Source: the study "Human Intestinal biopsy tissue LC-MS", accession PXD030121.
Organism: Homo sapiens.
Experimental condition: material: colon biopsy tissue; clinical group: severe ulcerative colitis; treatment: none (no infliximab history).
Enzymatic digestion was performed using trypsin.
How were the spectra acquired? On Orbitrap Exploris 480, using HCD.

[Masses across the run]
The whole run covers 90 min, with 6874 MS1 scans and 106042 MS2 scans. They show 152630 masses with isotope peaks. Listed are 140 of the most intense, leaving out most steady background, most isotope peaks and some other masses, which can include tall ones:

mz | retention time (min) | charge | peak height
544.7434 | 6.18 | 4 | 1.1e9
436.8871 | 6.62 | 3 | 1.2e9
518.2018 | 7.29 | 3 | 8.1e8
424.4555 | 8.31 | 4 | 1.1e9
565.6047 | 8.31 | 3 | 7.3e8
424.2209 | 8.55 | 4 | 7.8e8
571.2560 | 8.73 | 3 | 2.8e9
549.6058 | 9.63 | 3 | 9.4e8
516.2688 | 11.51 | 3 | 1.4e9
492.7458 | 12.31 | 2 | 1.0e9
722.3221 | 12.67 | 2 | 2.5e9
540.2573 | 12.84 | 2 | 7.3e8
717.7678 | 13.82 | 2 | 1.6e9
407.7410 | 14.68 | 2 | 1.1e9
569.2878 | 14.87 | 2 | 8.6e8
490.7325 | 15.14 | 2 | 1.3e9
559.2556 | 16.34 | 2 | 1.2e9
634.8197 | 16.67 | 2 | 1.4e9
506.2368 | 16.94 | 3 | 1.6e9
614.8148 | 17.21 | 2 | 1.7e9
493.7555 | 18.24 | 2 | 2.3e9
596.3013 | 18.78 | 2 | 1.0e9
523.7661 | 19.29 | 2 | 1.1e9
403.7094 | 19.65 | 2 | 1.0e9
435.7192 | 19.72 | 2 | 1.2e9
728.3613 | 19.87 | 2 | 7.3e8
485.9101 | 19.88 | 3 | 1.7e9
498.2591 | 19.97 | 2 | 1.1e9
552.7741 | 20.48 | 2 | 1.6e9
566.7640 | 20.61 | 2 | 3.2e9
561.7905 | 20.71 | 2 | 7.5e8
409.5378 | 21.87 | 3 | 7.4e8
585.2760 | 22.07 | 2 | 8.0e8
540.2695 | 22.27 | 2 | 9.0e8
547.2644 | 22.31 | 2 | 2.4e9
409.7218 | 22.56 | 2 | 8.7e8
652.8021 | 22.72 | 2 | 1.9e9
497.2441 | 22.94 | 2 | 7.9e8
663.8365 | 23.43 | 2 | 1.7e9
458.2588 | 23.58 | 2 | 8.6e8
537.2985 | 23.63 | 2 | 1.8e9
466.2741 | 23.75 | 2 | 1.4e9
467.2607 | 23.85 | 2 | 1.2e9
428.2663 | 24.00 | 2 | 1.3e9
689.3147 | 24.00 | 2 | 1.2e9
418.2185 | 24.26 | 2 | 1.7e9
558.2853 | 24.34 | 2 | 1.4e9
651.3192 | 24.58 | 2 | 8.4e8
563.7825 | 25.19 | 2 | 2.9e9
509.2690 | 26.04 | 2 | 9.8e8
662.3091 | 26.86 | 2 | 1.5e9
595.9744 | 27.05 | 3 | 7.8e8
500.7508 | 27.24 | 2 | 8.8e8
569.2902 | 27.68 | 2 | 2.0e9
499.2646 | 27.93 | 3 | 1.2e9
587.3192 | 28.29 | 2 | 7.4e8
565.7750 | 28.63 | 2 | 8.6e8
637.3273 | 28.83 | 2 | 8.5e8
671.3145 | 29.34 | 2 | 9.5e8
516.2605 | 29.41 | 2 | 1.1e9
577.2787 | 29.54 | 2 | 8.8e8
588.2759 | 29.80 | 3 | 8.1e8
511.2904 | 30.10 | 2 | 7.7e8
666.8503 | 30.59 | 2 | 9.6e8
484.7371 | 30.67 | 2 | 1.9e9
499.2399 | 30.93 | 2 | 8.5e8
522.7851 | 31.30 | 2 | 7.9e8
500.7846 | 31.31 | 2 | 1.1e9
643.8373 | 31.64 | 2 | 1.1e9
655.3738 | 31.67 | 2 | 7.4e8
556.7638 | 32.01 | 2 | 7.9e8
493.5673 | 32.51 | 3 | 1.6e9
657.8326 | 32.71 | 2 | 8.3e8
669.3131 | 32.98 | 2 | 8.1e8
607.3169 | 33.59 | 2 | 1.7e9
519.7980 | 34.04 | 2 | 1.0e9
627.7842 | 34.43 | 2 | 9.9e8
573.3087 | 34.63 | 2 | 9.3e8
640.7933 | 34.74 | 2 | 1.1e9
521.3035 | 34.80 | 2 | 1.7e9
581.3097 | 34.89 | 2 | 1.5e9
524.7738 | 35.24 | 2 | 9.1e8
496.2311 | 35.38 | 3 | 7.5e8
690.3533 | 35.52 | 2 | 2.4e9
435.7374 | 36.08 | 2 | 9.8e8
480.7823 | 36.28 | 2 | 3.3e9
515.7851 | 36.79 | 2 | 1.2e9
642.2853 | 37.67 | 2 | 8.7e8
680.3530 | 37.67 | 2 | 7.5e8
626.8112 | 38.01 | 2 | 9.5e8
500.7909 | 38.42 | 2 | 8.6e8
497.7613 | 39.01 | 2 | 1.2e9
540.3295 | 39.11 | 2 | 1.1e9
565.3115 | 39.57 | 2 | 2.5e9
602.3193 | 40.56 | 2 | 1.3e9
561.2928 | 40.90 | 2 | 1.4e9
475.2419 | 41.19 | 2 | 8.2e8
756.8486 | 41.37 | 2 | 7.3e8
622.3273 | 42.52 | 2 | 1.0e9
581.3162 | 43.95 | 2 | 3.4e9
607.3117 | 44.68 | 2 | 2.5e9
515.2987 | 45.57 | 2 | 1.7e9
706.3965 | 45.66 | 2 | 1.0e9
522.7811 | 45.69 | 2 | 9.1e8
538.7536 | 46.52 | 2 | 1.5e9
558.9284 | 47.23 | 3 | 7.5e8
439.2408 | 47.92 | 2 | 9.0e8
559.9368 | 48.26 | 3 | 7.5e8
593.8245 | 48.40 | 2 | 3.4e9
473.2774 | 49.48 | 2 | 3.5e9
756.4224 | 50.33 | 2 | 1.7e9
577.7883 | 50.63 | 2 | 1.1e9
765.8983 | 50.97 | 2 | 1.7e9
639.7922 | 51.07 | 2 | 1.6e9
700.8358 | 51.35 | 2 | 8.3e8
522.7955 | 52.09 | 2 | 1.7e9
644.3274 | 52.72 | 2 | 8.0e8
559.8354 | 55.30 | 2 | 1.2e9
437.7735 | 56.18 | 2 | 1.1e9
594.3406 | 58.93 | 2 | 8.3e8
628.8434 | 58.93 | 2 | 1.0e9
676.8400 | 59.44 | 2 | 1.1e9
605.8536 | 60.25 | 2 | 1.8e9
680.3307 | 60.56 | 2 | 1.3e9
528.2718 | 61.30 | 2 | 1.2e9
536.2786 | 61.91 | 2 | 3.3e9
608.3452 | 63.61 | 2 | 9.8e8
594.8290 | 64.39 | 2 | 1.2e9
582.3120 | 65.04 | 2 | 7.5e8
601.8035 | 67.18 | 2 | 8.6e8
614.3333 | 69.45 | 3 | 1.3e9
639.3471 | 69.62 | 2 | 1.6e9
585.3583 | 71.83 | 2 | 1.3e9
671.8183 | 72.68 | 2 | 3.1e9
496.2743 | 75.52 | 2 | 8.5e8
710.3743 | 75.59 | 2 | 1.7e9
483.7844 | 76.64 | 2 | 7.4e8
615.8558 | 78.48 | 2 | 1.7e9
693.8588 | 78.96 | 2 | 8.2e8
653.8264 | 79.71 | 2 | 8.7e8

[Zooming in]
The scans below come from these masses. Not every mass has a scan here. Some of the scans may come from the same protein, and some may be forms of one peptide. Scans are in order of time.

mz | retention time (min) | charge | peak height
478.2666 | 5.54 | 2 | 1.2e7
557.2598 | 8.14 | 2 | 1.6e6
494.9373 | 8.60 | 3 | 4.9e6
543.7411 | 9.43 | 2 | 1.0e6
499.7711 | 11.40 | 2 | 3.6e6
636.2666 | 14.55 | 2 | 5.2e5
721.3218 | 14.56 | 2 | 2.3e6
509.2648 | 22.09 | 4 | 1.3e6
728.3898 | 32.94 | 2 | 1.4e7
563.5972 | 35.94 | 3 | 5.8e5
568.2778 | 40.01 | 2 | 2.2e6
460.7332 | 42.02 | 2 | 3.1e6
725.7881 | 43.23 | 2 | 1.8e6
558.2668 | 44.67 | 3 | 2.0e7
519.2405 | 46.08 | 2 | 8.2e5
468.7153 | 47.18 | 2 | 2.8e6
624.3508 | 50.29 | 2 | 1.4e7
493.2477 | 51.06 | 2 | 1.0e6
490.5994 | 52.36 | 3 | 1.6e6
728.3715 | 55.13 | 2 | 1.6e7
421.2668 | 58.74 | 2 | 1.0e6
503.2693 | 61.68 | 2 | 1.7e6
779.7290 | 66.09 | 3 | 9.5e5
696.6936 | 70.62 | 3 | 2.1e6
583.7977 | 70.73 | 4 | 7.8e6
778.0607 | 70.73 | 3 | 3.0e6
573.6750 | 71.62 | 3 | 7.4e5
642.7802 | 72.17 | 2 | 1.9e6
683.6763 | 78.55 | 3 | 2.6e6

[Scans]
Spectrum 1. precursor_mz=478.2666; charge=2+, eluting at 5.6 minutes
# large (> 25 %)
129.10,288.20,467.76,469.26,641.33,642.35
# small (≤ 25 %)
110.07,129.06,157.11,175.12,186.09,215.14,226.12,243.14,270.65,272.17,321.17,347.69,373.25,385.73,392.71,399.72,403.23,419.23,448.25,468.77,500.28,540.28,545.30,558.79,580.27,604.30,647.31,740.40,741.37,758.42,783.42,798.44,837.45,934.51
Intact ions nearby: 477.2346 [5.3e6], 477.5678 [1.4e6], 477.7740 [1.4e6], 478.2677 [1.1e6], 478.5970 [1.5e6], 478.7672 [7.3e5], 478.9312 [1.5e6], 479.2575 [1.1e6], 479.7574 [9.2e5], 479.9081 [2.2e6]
Assigned peaks:
175.12	y1
373.25	y3
545.30	y5
642.35	y6
385.73	y7²⁺
186.09	b2
157.11	y1-H2O
226.12	b5-NH3²⁺
469.26	p-H2O²⁺
Peptide candidates:
- ANKPGDVVR | 99%

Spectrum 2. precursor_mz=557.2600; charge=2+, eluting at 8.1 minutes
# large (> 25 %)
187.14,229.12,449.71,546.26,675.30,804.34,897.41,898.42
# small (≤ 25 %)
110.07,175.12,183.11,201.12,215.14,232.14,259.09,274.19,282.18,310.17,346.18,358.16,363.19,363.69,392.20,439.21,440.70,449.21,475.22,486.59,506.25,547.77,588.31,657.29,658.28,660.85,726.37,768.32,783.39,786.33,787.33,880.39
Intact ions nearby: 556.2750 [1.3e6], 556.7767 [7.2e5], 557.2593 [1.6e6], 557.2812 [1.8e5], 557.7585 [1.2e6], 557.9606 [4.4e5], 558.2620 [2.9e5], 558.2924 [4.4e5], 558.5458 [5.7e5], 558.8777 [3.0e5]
Assigned peaks:
175.12	y1
232.14	y2
346.18	y3
546.26	y5
675.30	y6
804.34	y7
310.17	b3
439.21	b4
657.29	y6-H2O
658.28	y6-NH3
786.33	y7-H2O
183.11	a2
282.18	a3
358.16	internal VEE
Peptide candidates:
- (pyro)-EVVEEAENGR | 65%

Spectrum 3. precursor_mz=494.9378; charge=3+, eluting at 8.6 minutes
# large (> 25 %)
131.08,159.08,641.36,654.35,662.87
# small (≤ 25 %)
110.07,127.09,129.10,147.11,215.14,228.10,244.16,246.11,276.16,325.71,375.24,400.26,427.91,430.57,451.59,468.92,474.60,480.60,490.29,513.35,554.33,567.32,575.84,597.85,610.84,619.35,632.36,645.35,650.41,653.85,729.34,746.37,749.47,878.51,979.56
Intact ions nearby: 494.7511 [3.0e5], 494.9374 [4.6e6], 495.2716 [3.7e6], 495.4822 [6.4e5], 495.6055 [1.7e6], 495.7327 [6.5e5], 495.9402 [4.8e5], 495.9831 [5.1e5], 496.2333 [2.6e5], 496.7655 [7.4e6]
Assigned peaks:
147.11	y1
244.16	y2
400.26	y3
513.35	y4
650.41	y5
325.71	y5²⁺
749.47	y6
375.24	y6²⁺
878.51	y7
979.56	y8
490.29	y8²⁺
575.84	y9²⁺
619.35	y10²⁺
662.87	y11²⁺
159.08	b2
246.11	b3
129.10	y1-H2O
567.32	y9-NH3²⁺
610.84	y10-NH3²⁺
654.35	y11-NH3²⁺
228.10	b3-H2O
131.08	a2
110.07	imm H
Peptide candidates:
- SASSK(carb)TEVHIRPK | 90%

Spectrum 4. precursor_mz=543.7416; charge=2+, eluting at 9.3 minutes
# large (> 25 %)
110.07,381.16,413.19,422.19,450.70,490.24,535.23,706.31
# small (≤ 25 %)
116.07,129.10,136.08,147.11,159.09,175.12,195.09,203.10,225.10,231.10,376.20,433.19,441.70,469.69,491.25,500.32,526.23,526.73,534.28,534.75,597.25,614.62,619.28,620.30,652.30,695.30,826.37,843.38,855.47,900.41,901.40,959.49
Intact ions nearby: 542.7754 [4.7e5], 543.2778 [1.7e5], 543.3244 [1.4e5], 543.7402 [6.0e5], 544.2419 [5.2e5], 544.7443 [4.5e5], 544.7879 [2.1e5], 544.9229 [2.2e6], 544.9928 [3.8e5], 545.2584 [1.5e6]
Assigned peaks:
175.12	y1
490.24	y4
619.28	y5
706.31	y6
843.38	y7
422.19	y7²⁺
450.70	y8²⁺
381.16	b3
597.25	b5
413.19	y7-H2O²⁺
441.70	y8-H2O²⁺
535.23	p-NH3²⁺
195.09	internal GH
225.10	internal HS
110.07	imm H
159.09	imm W
Peptide candidates:
- WGHSEPSMR | 99%

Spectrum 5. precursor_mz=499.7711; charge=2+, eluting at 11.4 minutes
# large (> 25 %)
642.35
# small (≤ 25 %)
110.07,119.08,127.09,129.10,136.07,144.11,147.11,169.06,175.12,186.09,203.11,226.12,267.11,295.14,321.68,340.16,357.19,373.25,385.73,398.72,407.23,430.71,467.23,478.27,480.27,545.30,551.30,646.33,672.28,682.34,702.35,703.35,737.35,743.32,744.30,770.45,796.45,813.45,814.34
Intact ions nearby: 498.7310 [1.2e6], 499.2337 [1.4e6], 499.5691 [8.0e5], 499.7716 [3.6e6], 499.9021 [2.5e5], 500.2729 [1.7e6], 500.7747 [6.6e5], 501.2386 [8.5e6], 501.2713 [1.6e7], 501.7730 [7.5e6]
Compared with scan 1, the neutral mass is about 43.01 Da heavier. The peaks in common include that scan's b2, y1, y3, y5 and y6. Moved by the same mass, divided by the ion's charge: that scan's y7²⁺ to 407.23.
Assigned peaks:
175.12	y1
373.25	y3
545.30	y5
642.35	y6
321.68	y6²⁺
813.45	y7
407.23	y7²⁺
186.09	b2
357.19	b3
398.72	y7-NH3²⁺
169.06	b2-NH3
340.16	b3-NH3
Peptide candidates:
- ANK(carb)PGDVVR | 90%

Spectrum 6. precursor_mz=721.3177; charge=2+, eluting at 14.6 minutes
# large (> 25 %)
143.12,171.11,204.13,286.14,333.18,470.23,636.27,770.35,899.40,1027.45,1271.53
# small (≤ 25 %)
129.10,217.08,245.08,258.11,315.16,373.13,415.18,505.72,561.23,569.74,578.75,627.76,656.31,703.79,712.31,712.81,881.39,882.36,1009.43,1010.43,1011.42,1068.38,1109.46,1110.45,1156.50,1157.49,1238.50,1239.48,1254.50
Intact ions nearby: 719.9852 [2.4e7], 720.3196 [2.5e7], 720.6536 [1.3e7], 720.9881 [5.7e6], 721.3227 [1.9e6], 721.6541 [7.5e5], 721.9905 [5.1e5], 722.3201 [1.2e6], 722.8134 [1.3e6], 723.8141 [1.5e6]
Assigned peaks:
204.13	y2
333.18	y3
470.23	y4
656.31	y5
770.35	y6
899.40	y7
1027.45	y8
1156.50	y9
578.75	y9²⁺
1271.53	y10
636.27	y10²⁺
171.11	b2
286.14	b3
415.18	b4
1109.46	b9
1238.50	b10
129.10	y1-H2O
315.16	y3-H2O
881.39	y7-H2O
1010.43	y8-NH3
505.72	y8-NH3²⁺
569.74	y9-H2O²⁺
1254.50	y10-NH3
627.76	y10-NH3²⁺
143.12	a2
712.31	p-H2O²⁺
712.81	p-NH3²⁺
217.08	internal DE-CO
245.08	internal DE
258.11	internal EQ
373.13	internal DEQ
Peptide candidates:
- GIDEQENWHEGK | 99%

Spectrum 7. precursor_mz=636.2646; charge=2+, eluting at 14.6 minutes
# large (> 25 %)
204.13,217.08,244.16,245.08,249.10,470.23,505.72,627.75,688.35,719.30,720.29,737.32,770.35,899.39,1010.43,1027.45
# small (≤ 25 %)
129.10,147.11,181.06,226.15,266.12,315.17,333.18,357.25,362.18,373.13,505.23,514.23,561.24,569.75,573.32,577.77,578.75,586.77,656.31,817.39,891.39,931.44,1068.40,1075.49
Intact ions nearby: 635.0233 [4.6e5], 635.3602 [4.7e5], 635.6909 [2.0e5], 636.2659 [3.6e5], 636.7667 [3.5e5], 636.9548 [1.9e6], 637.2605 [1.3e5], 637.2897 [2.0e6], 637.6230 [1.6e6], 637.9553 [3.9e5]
Relative to scan 6, this peptide measures about 170.11 Da lighter. Recurring here: that scan's y2, y3, y4, y5, y6, y7, y8 and y9²⁺. Moved by the same mass: that scan's b4 to 245.08 (b2 here), b10 to 1068.40 (b8 here).
Assigned peaks:
147.11	y1
204.13	y2
333.18	y3
470.23	y4
656.31	y5
770.35	y6
899.39	y7
1027.45	y8
514.23	y8²⁺
578.75	y9²⁺
245.08	b2
373.13	b3
1068.40	b8
129.10	y1-H2O
315.17	y3-H2O
1010.43	y8-NH3
505.23	y8-H2O²⁺
505.72	y8-NH3²⁺
569.75	y9-H2O²⁺
217.08	a2
627.75	p-NH3²⁺
Peptide candidates:
- DEQENWHEGK | 99%

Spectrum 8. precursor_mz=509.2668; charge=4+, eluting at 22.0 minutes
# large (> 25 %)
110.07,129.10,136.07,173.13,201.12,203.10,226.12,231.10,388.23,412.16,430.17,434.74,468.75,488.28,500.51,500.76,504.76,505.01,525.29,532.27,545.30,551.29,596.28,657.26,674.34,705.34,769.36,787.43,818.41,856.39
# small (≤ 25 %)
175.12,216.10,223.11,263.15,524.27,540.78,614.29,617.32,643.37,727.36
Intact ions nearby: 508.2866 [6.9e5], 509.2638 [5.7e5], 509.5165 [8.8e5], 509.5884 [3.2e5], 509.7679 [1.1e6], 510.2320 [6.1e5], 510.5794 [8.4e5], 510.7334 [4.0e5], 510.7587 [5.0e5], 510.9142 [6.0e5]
Assigned peaks:
175.12	y1
388.23	y4
525.29	y5
263.15	y5²⁺
468.75	y9²⁺
430.17	b3
614.29	b5
524.27	y10-H2O²⁺
412.16	b3-H2O
596.28	b5-H2O
540.78	b9-H2O²⁺
504.76	p-H2O⁴⁺
505.01	p-NH3⁴⁺
110.07	imm H
136.07	imm Y
Peptide candidates:
- EYHLAINKEPNSLHGGVR | 90%

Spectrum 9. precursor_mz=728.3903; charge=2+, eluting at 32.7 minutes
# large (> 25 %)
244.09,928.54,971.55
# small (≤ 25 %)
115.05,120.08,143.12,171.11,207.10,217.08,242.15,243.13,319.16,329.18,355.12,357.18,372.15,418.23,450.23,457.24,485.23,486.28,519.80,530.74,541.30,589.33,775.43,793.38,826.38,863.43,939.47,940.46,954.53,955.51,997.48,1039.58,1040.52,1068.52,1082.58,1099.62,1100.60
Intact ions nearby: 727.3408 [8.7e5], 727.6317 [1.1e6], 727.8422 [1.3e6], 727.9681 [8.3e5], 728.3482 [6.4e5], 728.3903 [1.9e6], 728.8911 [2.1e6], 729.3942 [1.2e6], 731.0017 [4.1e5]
Assigned peaks: none made
Peptide candidates: unassigned

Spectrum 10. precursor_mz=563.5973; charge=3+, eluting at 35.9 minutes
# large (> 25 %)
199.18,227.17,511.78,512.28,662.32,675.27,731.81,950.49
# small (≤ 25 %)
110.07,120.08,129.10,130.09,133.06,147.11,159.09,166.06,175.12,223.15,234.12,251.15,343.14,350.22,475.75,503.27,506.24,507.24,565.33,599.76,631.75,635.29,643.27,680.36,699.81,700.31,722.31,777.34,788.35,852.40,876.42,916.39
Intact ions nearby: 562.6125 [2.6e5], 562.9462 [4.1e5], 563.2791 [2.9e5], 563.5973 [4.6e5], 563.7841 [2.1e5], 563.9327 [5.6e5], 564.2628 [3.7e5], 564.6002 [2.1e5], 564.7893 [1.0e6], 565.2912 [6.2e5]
Assigned peaks:
175.12	y1
506.24	y4
635.29	y5
722.31	y6
916.39	y8
631.75	y10²⁺
675.27	y11²⁺
731.81	y12²⁺
788.35	y13²⁺
227.17	b2
852.40	y8-CH4SO
599.76	y10-CH4SO²⁺
643.27	y11-CH4SO²⁺
699.81	y12-CH4SO²⁺
199.18	a2
110.07	imm H
159.09	imm W
700.31	y12-CH4SO²⁺ M+1
Peptide candidates:
- LLISC(cam)WGHSEPSM(ox)R | 99%

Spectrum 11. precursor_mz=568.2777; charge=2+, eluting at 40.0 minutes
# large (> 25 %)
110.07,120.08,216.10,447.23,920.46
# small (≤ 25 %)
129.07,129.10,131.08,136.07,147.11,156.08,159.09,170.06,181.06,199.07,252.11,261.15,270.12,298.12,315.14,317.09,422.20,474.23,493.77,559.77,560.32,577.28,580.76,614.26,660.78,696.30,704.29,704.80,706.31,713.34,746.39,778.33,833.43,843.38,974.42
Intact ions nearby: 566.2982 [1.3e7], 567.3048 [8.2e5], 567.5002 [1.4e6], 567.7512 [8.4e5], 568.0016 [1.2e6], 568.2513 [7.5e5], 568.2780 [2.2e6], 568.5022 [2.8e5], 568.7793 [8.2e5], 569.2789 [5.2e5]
Assigned peaks:
147.11	y1
261.15	y2
447.23	y3
560.32	y4
746.39	y5
833.43	y6
920.46	y7
216.10	b2
129.10	y1-H2O
199.07	b2-NH3
559.77	p-NH3²⁺
474.23	internal SSWL
159.09	imm W
Peptide candidates:
- TNSSWLWNK | 99%

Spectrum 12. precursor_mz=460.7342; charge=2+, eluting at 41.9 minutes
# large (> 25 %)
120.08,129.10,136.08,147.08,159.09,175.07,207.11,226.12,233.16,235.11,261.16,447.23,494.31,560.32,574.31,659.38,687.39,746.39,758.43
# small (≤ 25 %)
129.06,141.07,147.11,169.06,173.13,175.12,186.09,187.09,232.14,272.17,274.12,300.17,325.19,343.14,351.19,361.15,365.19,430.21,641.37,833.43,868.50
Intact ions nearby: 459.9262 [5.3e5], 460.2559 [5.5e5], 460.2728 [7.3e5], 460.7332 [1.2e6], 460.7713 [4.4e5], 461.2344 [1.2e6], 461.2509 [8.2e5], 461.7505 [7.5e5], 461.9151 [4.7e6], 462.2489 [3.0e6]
Relative to scan 11, this peptide measures about 215.09 Da lighter. The peaks in common include that scan's y1, y2, y3, y4, y5 and y6.
Assigned peaks:
147.11	y1
261.16	y2
447.23	y3
560.32	y4
746.39	y5
833.43	y6
175.07	b2
361.15	b3
129.10	y1-H2O
430.21	y3-NH3
365.19	y5-NH3²⁺
343.14	b3-H2O
147.08	a2
159.09	imm W
Peptide candidates:
- SSWLWNK | 99%

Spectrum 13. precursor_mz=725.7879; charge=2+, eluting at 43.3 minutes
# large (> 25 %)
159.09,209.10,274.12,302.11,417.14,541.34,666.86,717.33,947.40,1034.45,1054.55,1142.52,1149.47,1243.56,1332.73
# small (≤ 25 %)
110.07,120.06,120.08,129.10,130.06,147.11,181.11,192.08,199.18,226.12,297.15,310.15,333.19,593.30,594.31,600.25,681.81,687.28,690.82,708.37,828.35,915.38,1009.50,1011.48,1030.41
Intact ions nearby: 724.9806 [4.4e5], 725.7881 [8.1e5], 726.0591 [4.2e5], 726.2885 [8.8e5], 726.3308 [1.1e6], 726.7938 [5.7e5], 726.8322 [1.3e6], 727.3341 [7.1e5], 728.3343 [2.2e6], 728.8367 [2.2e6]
Assigned peaks:
120.06	y1
687.28	y6
947.40	y8
1034.45	y9
1149.47	y10
302.11	b2
417.14	b3
274.12	a2
110.07	imm H
159.09	imm W
Peptide candidates:
- DWDSPYSHDLDT | 85%

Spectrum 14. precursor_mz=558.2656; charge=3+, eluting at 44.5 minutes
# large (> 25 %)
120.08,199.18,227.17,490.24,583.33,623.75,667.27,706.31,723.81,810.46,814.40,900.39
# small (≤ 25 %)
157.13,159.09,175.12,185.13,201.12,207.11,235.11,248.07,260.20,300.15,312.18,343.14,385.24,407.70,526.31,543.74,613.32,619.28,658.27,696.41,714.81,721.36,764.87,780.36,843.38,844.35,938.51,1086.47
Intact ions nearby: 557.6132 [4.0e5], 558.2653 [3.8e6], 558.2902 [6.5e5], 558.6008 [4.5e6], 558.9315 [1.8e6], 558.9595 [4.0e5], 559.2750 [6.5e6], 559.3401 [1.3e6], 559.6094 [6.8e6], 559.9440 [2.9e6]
Compared with scan 10, the neutral mass is about 16.00 Da lighter. The peaks in common include that scan's b2 and y1. Shifted by that mass, divided by the ion's charge: that scan's y4 to 490.24, y5 to 619.28, y6 to 706.31, y8 to 900.39, y10²⁺ to 623.75.
Assigned peaks:
175.12	y1
490.24	y4
619.28	y5
706.31	y6
843.38	y7
900.39	y8
1086.47	y9
543.74	y9²⁺
623.75	y10²⁺
667.27	y11²⁺
723.81	y12²⁺
780.36	y13²⁺
227.17	b2
658.27	y11-H2O²⁺
714.81	y12-H2O²⁺
199.18	a2
201.12	internal IS
248.07	internal SC(cam)
159.09	imm W
Peptide candidates:
- LLISC(cam)WGHSEPSMR | 99%

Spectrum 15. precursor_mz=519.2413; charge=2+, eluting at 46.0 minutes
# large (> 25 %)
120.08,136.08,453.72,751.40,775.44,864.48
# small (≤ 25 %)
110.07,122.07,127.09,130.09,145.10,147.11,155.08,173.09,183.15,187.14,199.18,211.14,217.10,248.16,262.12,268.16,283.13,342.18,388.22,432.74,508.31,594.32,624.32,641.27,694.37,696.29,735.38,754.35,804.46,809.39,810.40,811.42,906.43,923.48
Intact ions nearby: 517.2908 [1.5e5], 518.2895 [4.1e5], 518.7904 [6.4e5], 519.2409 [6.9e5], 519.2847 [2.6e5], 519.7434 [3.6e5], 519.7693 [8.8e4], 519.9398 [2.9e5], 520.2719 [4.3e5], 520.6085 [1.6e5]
Assigned peaks:
283.13	y2
696.29	y5
809.39	y6
906.43	y7
453.72	y7²⁺
342.18	b3
110.07	imm H
120.08	imm F
136.08	imm Y
Peptide candidates:
- MPLFEHYT | 95%

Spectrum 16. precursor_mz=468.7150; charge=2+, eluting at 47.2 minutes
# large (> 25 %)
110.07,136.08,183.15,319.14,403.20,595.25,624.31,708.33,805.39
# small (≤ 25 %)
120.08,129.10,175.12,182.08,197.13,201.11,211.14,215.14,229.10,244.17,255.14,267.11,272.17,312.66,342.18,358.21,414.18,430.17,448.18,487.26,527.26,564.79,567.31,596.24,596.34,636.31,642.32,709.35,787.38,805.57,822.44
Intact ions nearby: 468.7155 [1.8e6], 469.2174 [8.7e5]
Against scan 15, this peptide measures about 101.05 Da lighter. The peaks in common include that scan's b3. Moved by the same mass, divided by the ion's charge: that scan's y2 to 182.08 (y1 here), y5 to 595.25 (y4 here), y6 to 708.33 (y5 here), y7 to 805.39 (y6 here), y7²⁺ to 403.20 (y6²⁺ here).
Assigned peaks:
182.08	y1
319.14	y2
448.18	y3
595.25	y4
708.33	y5
805.39	y6
403.20	y6²⁺
229.10	b2
342.18	b3
430.17	y3-H2O
787.38	y6-H2O
201.11	a2
183.15	internal PL-CO
211.14	internal PL
267.11	internal EH
358.21	internal PLF
414.18	internal FEH
487.26	internal PLFE
624.31	internal PLFEH
110.07	imm H
120.08	imm F
136.08	imm Y
Peptide candidates:
- MPLFEHY | 99%

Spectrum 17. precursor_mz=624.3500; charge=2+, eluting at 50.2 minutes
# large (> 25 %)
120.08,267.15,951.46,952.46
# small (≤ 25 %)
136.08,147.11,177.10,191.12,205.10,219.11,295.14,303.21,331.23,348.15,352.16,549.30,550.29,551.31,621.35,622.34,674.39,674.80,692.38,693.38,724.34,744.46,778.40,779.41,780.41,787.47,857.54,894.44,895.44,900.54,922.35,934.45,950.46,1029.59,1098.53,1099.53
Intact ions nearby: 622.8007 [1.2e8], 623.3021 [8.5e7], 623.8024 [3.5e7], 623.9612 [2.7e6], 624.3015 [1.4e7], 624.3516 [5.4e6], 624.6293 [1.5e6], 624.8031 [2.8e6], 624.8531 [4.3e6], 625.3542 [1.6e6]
Assigned peaks:
147.11	y1
674.39	y5
787.47	y6
900.54	y7
1029.59	y8
219.11	b2
348.15	b3
551.31	b9²⁺
191.12	a2
120.08	imm F
Peptide candidates:
- FAEIIEK(carb)NLK | 50%

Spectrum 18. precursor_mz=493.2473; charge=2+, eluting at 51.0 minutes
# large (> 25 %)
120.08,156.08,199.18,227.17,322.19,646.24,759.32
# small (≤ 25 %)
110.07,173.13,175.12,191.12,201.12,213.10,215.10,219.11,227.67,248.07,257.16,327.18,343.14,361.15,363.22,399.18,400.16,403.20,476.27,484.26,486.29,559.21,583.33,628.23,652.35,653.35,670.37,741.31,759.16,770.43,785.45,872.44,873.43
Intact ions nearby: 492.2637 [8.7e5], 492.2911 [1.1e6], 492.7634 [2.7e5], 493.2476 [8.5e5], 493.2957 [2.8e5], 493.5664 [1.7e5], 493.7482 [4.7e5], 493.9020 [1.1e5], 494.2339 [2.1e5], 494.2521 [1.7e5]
Compared with scan 14, the neutral mass is about 687.29 Da lighter. The peaks in common include scan 14's b2. Shifted by that mass: scan 14's y7 to 156.08 (y1 here), y8 to 213.10 (y2 here), y9 to 399.18 (y3 here).
Assigned peaks:
156.08	y1
213.10	y2
399.18	y3
559.21	y4
646.24	y5
759.32	y6
227.17	b2
628.23	y5-H2O
741.31	y6-H2O
199.18	a2
173.13	internal IS-CO
201.12	internal IS
248.07	internal SC(cam)
343.14	internal ISC(cam)-H2O
361.15	internal ISC(cam)
110.07	imm H
Peptide candidates:
- LLISC(cam)WGH | 99%

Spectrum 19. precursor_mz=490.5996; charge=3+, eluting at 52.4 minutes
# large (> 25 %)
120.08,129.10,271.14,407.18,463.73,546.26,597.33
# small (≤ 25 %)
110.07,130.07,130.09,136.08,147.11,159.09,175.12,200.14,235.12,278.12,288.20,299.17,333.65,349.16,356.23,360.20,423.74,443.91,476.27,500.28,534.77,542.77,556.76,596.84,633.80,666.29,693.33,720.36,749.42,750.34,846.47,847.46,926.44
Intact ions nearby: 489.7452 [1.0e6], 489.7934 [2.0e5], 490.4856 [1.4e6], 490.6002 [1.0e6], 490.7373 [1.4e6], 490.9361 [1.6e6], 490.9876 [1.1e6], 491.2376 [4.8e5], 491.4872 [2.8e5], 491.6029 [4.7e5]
Assigned peaks:
147.11	y1
749.42	y7
846.47	y8
423.74	y8²⁺
596.84	y11²⁺
443.91	y12³⁺
278.12	b2
349.16	b3
129.10	y1-H2O
130.09	y1-NH3
200.14	y2-H2O
110.07	imm H
120.08	imm F
Peptide candidates:
- (carb)-PHAFKPGDLVFAK | 35%

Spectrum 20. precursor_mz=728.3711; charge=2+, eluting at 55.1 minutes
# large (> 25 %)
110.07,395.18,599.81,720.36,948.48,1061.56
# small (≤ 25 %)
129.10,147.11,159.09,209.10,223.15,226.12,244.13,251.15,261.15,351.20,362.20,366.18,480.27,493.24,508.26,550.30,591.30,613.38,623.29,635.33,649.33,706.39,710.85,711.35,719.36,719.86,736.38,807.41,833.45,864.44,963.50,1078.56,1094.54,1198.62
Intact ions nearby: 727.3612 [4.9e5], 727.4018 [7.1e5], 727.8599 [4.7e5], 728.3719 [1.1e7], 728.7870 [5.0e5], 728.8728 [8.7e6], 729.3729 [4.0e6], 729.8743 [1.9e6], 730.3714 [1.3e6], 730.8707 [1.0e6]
Assigned peaks:
147.11	y1
261.15	y2
362.20	y3
493.24	y4
649.33	y6
720.36	y7
833.45	y8
948.48	y9
1061.56	y10
1198.62	y11
599.81	y11²⁺
635.33	y12²⁺
395.18	b3
508.26	b4
623.29	b5
736.38	b6
807.41	b7
864.44	b8
963.50	b9
1094.54	b10
129.10	y1-H2O
244.13	y2-NH3
591.30	y11-NH3²⁺
480.27	a4
719.36	p-H2O²⁺
719.86	p-NH3²⁺
209.10	internal AH
223.15	internal HL-CO
251.15	internal HL
366.18	internal HLD
110.07	imm H
159.09	imm W
Peptide candidates:
- WAHLDIAGVMTNK | 99%

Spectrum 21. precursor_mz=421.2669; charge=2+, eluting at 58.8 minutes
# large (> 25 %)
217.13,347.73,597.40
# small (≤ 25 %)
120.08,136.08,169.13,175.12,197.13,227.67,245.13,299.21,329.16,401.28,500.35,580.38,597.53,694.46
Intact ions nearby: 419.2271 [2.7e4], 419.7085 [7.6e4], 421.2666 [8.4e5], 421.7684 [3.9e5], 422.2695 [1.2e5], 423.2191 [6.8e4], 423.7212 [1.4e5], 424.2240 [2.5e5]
Assigned peaks:
175.12	y1
401.28	y3
500.35	y4
597.40	y5
299.21	y5²⁺
694.46	y6
347.73	y6²⁺
245.13	b2
580.38	y5-NH3
217.13	a2
169.13	internal PV-CO
197.13	internal PV
120.08	imm F
Peptide candidates:
- FPPVLLR | 99%

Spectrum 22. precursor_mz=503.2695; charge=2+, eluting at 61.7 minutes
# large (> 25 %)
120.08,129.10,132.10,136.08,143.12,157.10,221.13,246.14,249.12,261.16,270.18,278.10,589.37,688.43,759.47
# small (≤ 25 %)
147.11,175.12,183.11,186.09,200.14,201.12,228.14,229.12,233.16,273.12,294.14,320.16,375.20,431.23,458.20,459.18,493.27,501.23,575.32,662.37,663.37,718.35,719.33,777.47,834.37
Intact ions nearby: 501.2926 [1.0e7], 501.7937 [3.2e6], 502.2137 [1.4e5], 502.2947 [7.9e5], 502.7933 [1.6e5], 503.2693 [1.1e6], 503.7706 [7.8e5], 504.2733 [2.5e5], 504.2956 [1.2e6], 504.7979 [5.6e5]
Assigned peaks:
132.10	y1
246.14	y2
431.23	y4
157.10	b2
270.18	b3
575.32	b6
228.14	y2-H2O
229.12	y2-NH3
501.23	y5-NH3
718.35	y7-H2O
719.33	y7-NH3
129.10	a2
273.12	internal SGQ
120.08	imm F
Peptide candidates:
- GVLFASGQNL | 99%

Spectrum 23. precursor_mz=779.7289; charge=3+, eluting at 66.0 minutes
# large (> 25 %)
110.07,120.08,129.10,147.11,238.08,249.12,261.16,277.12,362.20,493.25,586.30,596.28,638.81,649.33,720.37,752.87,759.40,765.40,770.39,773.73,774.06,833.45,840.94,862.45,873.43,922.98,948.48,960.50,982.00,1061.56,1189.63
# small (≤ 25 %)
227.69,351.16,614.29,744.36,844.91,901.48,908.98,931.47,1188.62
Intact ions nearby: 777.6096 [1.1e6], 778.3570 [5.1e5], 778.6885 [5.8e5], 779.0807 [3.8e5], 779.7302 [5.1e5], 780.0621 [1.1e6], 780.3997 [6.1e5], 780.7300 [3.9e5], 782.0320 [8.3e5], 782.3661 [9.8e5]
Compared with scan 20, the neutral mass is about 881.44 Da heavier. Shared peaks include that scan's y2, y3, y4, y6, y7, y8, y9 and y10.
Assigned peaks:
147.11	y1
261.16	y2
362.20	y3
493.25	y4
649.33	y6
720.37	y7
833.45	y8
948.48	y9
1061.56	y10
862.45	y15²⁺
277.12	b2
614.29	b5
638.81	b10²⁺
752.87	b12²⁺
873.43	b15²⁺
922.98	b16²⁺
129.10	y1-H2O
931.47	y9-NH3
596.28	b5-H2O
744.36	b12-NH3²⁺
249.12	a2
586.30	a5
773.73	p-H2O³⁺
774.06	p-NH3³⁺
110.07	imm H
120.08	imm F
Peptide candidates:
- EFVTHPK(carb)WAHLDIAGVMTNK | 80%

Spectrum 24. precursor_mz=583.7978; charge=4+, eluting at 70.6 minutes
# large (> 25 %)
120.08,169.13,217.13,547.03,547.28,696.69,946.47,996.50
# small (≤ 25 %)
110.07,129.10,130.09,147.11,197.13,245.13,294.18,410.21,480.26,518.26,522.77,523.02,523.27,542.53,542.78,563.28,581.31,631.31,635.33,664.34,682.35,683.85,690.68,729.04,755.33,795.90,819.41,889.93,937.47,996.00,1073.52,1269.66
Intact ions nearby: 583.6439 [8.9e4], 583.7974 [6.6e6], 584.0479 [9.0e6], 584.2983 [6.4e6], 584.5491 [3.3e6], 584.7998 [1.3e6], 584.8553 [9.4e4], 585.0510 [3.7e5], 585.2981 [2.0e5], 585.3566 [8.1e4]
Assigned peaks:
147.11	y1
294.18	y2
480.26	y3
581.31	y4
682.35	y5
819.41	y6
410.21	y6²⁺
755.33	y12²⁺
889.93	y14²⁺
946.47	y15²⁺
631.31	y15³⁺
996.00	y16²⁺
664.34	y16³⁺
696.69	y17³⁺
522.77	y17⁴⁺
729.04	y18³⁺
547.03	y18⁴⁺
245.13	b2
129.10	y1-H2O
130.09	y1-NH3
937.47	y15-H2O²⁺
217.13	a2
169.13	internal PV-CO
197.13	internal PV
110.07	imm H
120.08	imm F
523.02	y17⁴⁺ M+1
523.27	y17⁴⁺ M+2
547.28	y18⁴⁺ M+1
996.50	y16²⁺ M+1
Peptide candidates:
- FPPVLLRPGEEYDHTTWFK | 99%

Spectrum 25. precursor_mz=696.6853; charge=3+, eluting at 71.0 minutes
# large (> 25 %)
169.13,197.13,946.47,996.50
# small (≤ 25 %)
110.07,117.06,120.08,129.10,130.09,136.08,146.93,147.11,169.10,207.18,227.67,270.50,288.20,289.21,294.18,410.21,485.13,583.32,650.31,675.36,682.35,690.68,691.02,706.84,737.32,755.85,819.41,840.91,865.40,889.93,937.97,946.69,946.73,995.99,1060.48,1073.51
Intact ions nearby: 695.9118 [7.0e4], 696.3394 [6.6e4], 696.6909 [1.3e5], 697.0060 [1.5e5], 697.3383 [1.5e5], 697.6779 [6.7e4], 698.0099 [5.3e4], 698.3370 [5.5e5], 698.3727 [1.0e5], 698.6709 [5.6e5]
Compared with scan 24, this peptide measures about 244.13 Da lighter. The peaks in common include that scan's y1, y2, y5, y6, y6²⁺, y14²⁺, y15²⁺ and y16²⁺.
Assigned peaks:
147.11	y1
294.18	y2
682.35	y5
819.41	y6
410.21	y6²⁺
889.93	y14²⁺
946.47	y15²⁺
995.99	y16²⁺
197.13	b2
129.10	y1-H2O
130.09	y1-NH3
169.13	a2
690.68	p-H2O³⁺
691.02	p-NH3³⁺
110.07	imm H
120.08	imm F
136.08	imm Y
996.50	y16²⁺ M+1
Peptide candidates:
- PVLLRPGEEYDHTTWFK | 90%

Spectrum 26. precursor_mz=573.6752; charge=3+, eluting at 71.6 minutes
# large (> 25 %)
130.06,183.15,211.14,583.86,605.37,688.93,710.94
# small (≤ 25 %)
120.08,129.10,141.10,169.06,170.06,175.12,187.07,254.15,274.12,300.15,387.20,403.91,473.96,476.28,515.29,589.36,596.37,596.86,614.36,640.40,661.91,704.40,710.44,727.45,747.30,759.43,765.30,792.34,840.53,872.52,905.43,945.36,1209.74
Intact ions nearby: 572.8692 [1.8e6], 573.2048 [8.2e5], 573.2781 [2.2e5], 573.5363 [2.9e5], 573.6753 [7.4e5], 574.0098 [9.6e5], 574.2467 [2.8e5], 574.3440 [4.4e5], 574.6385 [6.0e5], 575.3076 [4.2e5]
Assigned peaks:
175.12	y1
387.20	y3
515.29	y4
614.36	y5
727.45	y6
840.53	y7
605.37	y10²⁺
661.91	y11²⁺
710.44	y12²⁺
473.96	y12³⁺
187.07	b2
300.15	b3
596.37	y10-H2O²⁺
596.86	y10-NH3²⁺
169.06	b2-H2O
183.15	internal IP-CO
211.14	internal IP
710.94	y12²⁺ M+1
Peptide candidates:
- EGIPLPTK(carb)ILVKPDR | 85%

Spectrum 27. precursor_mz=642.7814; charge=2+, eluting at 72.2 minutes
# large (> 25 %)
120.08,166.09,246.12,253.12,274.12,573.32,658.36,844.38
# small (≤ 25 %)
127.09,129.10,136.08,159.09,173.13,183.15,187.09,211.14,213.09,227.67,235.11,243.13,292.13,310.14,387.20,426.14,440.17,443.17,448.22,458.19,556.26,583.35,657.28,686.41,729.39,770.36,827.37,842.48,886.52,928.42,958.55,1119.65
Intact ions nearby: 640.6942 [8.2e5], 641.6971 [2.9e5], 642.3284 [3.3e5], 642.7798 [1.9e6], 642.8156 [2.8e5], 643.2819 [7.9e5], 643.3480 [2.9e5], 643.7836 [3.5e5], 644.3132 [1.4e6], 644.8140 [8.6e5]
Assigned peaks:
166.09	y1
253.12	y2
310.14	y3
274.12	b2
387.20	b3
844.38	b7
235.11	y2-H2O
292.13	y3-H2O
246.12	a2
243.13	internal IE
458.19	internal EEQA
120.08	imm F
159.09	imm W
Peptide candidates:
- SWIEEQAMGSF | 99%

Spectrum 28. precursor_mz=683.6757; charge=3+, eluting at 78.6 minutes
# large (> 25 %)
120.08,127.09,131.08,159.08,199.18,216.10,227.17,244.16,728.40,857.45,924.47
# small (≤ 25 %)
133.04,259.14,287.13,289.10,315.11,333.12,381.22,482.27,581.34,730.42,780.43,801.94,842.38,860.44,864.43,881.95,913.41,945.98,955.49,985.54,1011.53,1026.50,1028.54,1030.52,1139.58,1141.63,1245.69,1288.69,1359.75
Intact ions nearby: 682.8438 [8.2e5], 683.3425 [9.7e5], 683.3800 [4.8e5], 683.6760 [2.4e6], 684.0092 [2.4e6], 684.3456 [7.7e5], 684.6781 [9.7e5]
Assigned peaks:
244.16	y2
381.22	y3
482.27	y4
581.34	y5
728.40	y6
857.45	y7
1028.54	y8
1141.63	y9
1288.69	y10
1359.75	y11
801.94	y14²⁺
881.95	y15²⁺
945.98	y17²⁺
159.08	b2
216.10	b3
287.13	b4
1011.53	y8-NH3
131.08	a2
259.14	a4
289.10	internal GAC(cam)
315.11	internal AC(cam)T-H2O
333.12	internal AC(cam)T
120.08	imm F
133.04	imm C(cam)
Peptide candidates:
- SAGAC(cam)TAAAFLK(carb)EFVTHPK | 90%

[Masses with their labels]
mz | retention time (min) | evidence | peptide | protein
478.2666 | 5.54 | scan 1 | ANKPGDVVR | LAP3
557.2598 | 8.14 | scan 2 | (pyro)-EVVEEAENGR (uncertain) | PTMA, if the peptide is right
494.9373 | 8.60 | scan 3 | SASSK(carb)TEVHIRPK | LAP3
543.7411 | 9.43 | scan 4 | WGHSEPSMR | PLD3
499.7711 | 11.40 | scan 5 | ANK(carb)PGDVVR | LAP3
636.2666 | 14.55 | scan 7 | DEQENWHEGK | LAP3
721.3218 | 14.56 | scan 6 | GIDEQENWHEGK | LAP3
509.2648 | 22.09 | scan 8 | EYHLAINKEPNSLHGGVR | GALM
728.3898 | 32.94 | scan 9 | unlabelled | -
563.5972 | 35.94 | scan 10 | LLISC(cam)WGHSEPSM(ox)R | PLD3
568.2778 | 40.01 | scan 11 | TNSSWLWNK | LAP3
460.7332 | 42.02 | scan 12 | SSWLWNK | LAP3
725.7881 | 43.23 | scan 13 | DWDSPYSHDLDT | PLD3
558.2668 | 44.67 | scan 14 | LLISC(cam)WGHSEPSMR | PLD3
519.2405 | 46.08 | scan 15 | MPLFEHYT | LAP3
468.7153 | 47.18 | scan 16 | MPLFEHY | LAP3
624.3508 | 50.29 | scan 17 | FAEIIEK(carb)NLK (uncertain) | LAP3, if the peptide is right
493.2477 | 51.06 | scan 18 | LLISC(cam)WGH | PLD3
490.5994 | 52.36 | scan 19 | (carb)-PHAFKPGDLVFAK (only a guess) | HDGFL2, if the peptide is right
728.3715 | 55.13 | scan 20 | WAHLDIAGVMTNK | LAP3
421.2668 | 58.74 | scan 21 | FPPVLLR | GALM
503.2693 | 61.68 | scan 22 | GVLFASGQNL | LAP3
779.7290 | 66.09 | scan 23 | EFVTHPK(carb)WAHLDIAGVMTNK (uncertain) | LAP3, if the peptide is right
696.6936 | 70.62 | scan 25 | PVLLRPGEEYDHTTWFK | GALM
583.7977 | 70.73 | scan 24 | FPPVLLRPGEEYDHTTWFK | GALM
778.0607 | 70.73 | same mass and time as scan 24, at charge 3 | FPPVLLRPGEEYDHTTWFK | GALM
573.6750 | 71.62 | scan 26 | EGIPLPTK(carb)ILVKPDR | MRPL11
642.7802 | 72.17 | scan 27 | SWIEEQAMGSF | LAP3
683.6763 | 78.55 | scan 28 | SAGAC(cam)TAAAFLK(carb)EFVTHPK | LAP3

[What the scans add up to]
- Scans 1, 3, 5, 6, 7, 11, 12, 15, 16, 20, 22, 27 and 28: 12 peptides of Cytosol aminopeptidase (LAP3, P28838). These scans cover residues 107-118, 189-198, 225-248, 343-351, 409-417, 432-439 and 458-489 of its 519 residues. Scans 17 and 23 may belong here too.
- Scans 4, 10, 13, 14 and 18: 4 peptides of 5'-3' exonuclease PLD3 (PLD3, Q8IV08). These scans cover residues 362-375 and 467-478 of its 490 residues.
- Scans 8, 21, 24 and 25: 4 peptides of Galactose mutarotase (GALM, Q96C23). These scans cover residues 94-111 and 320-338 of its 342 residues.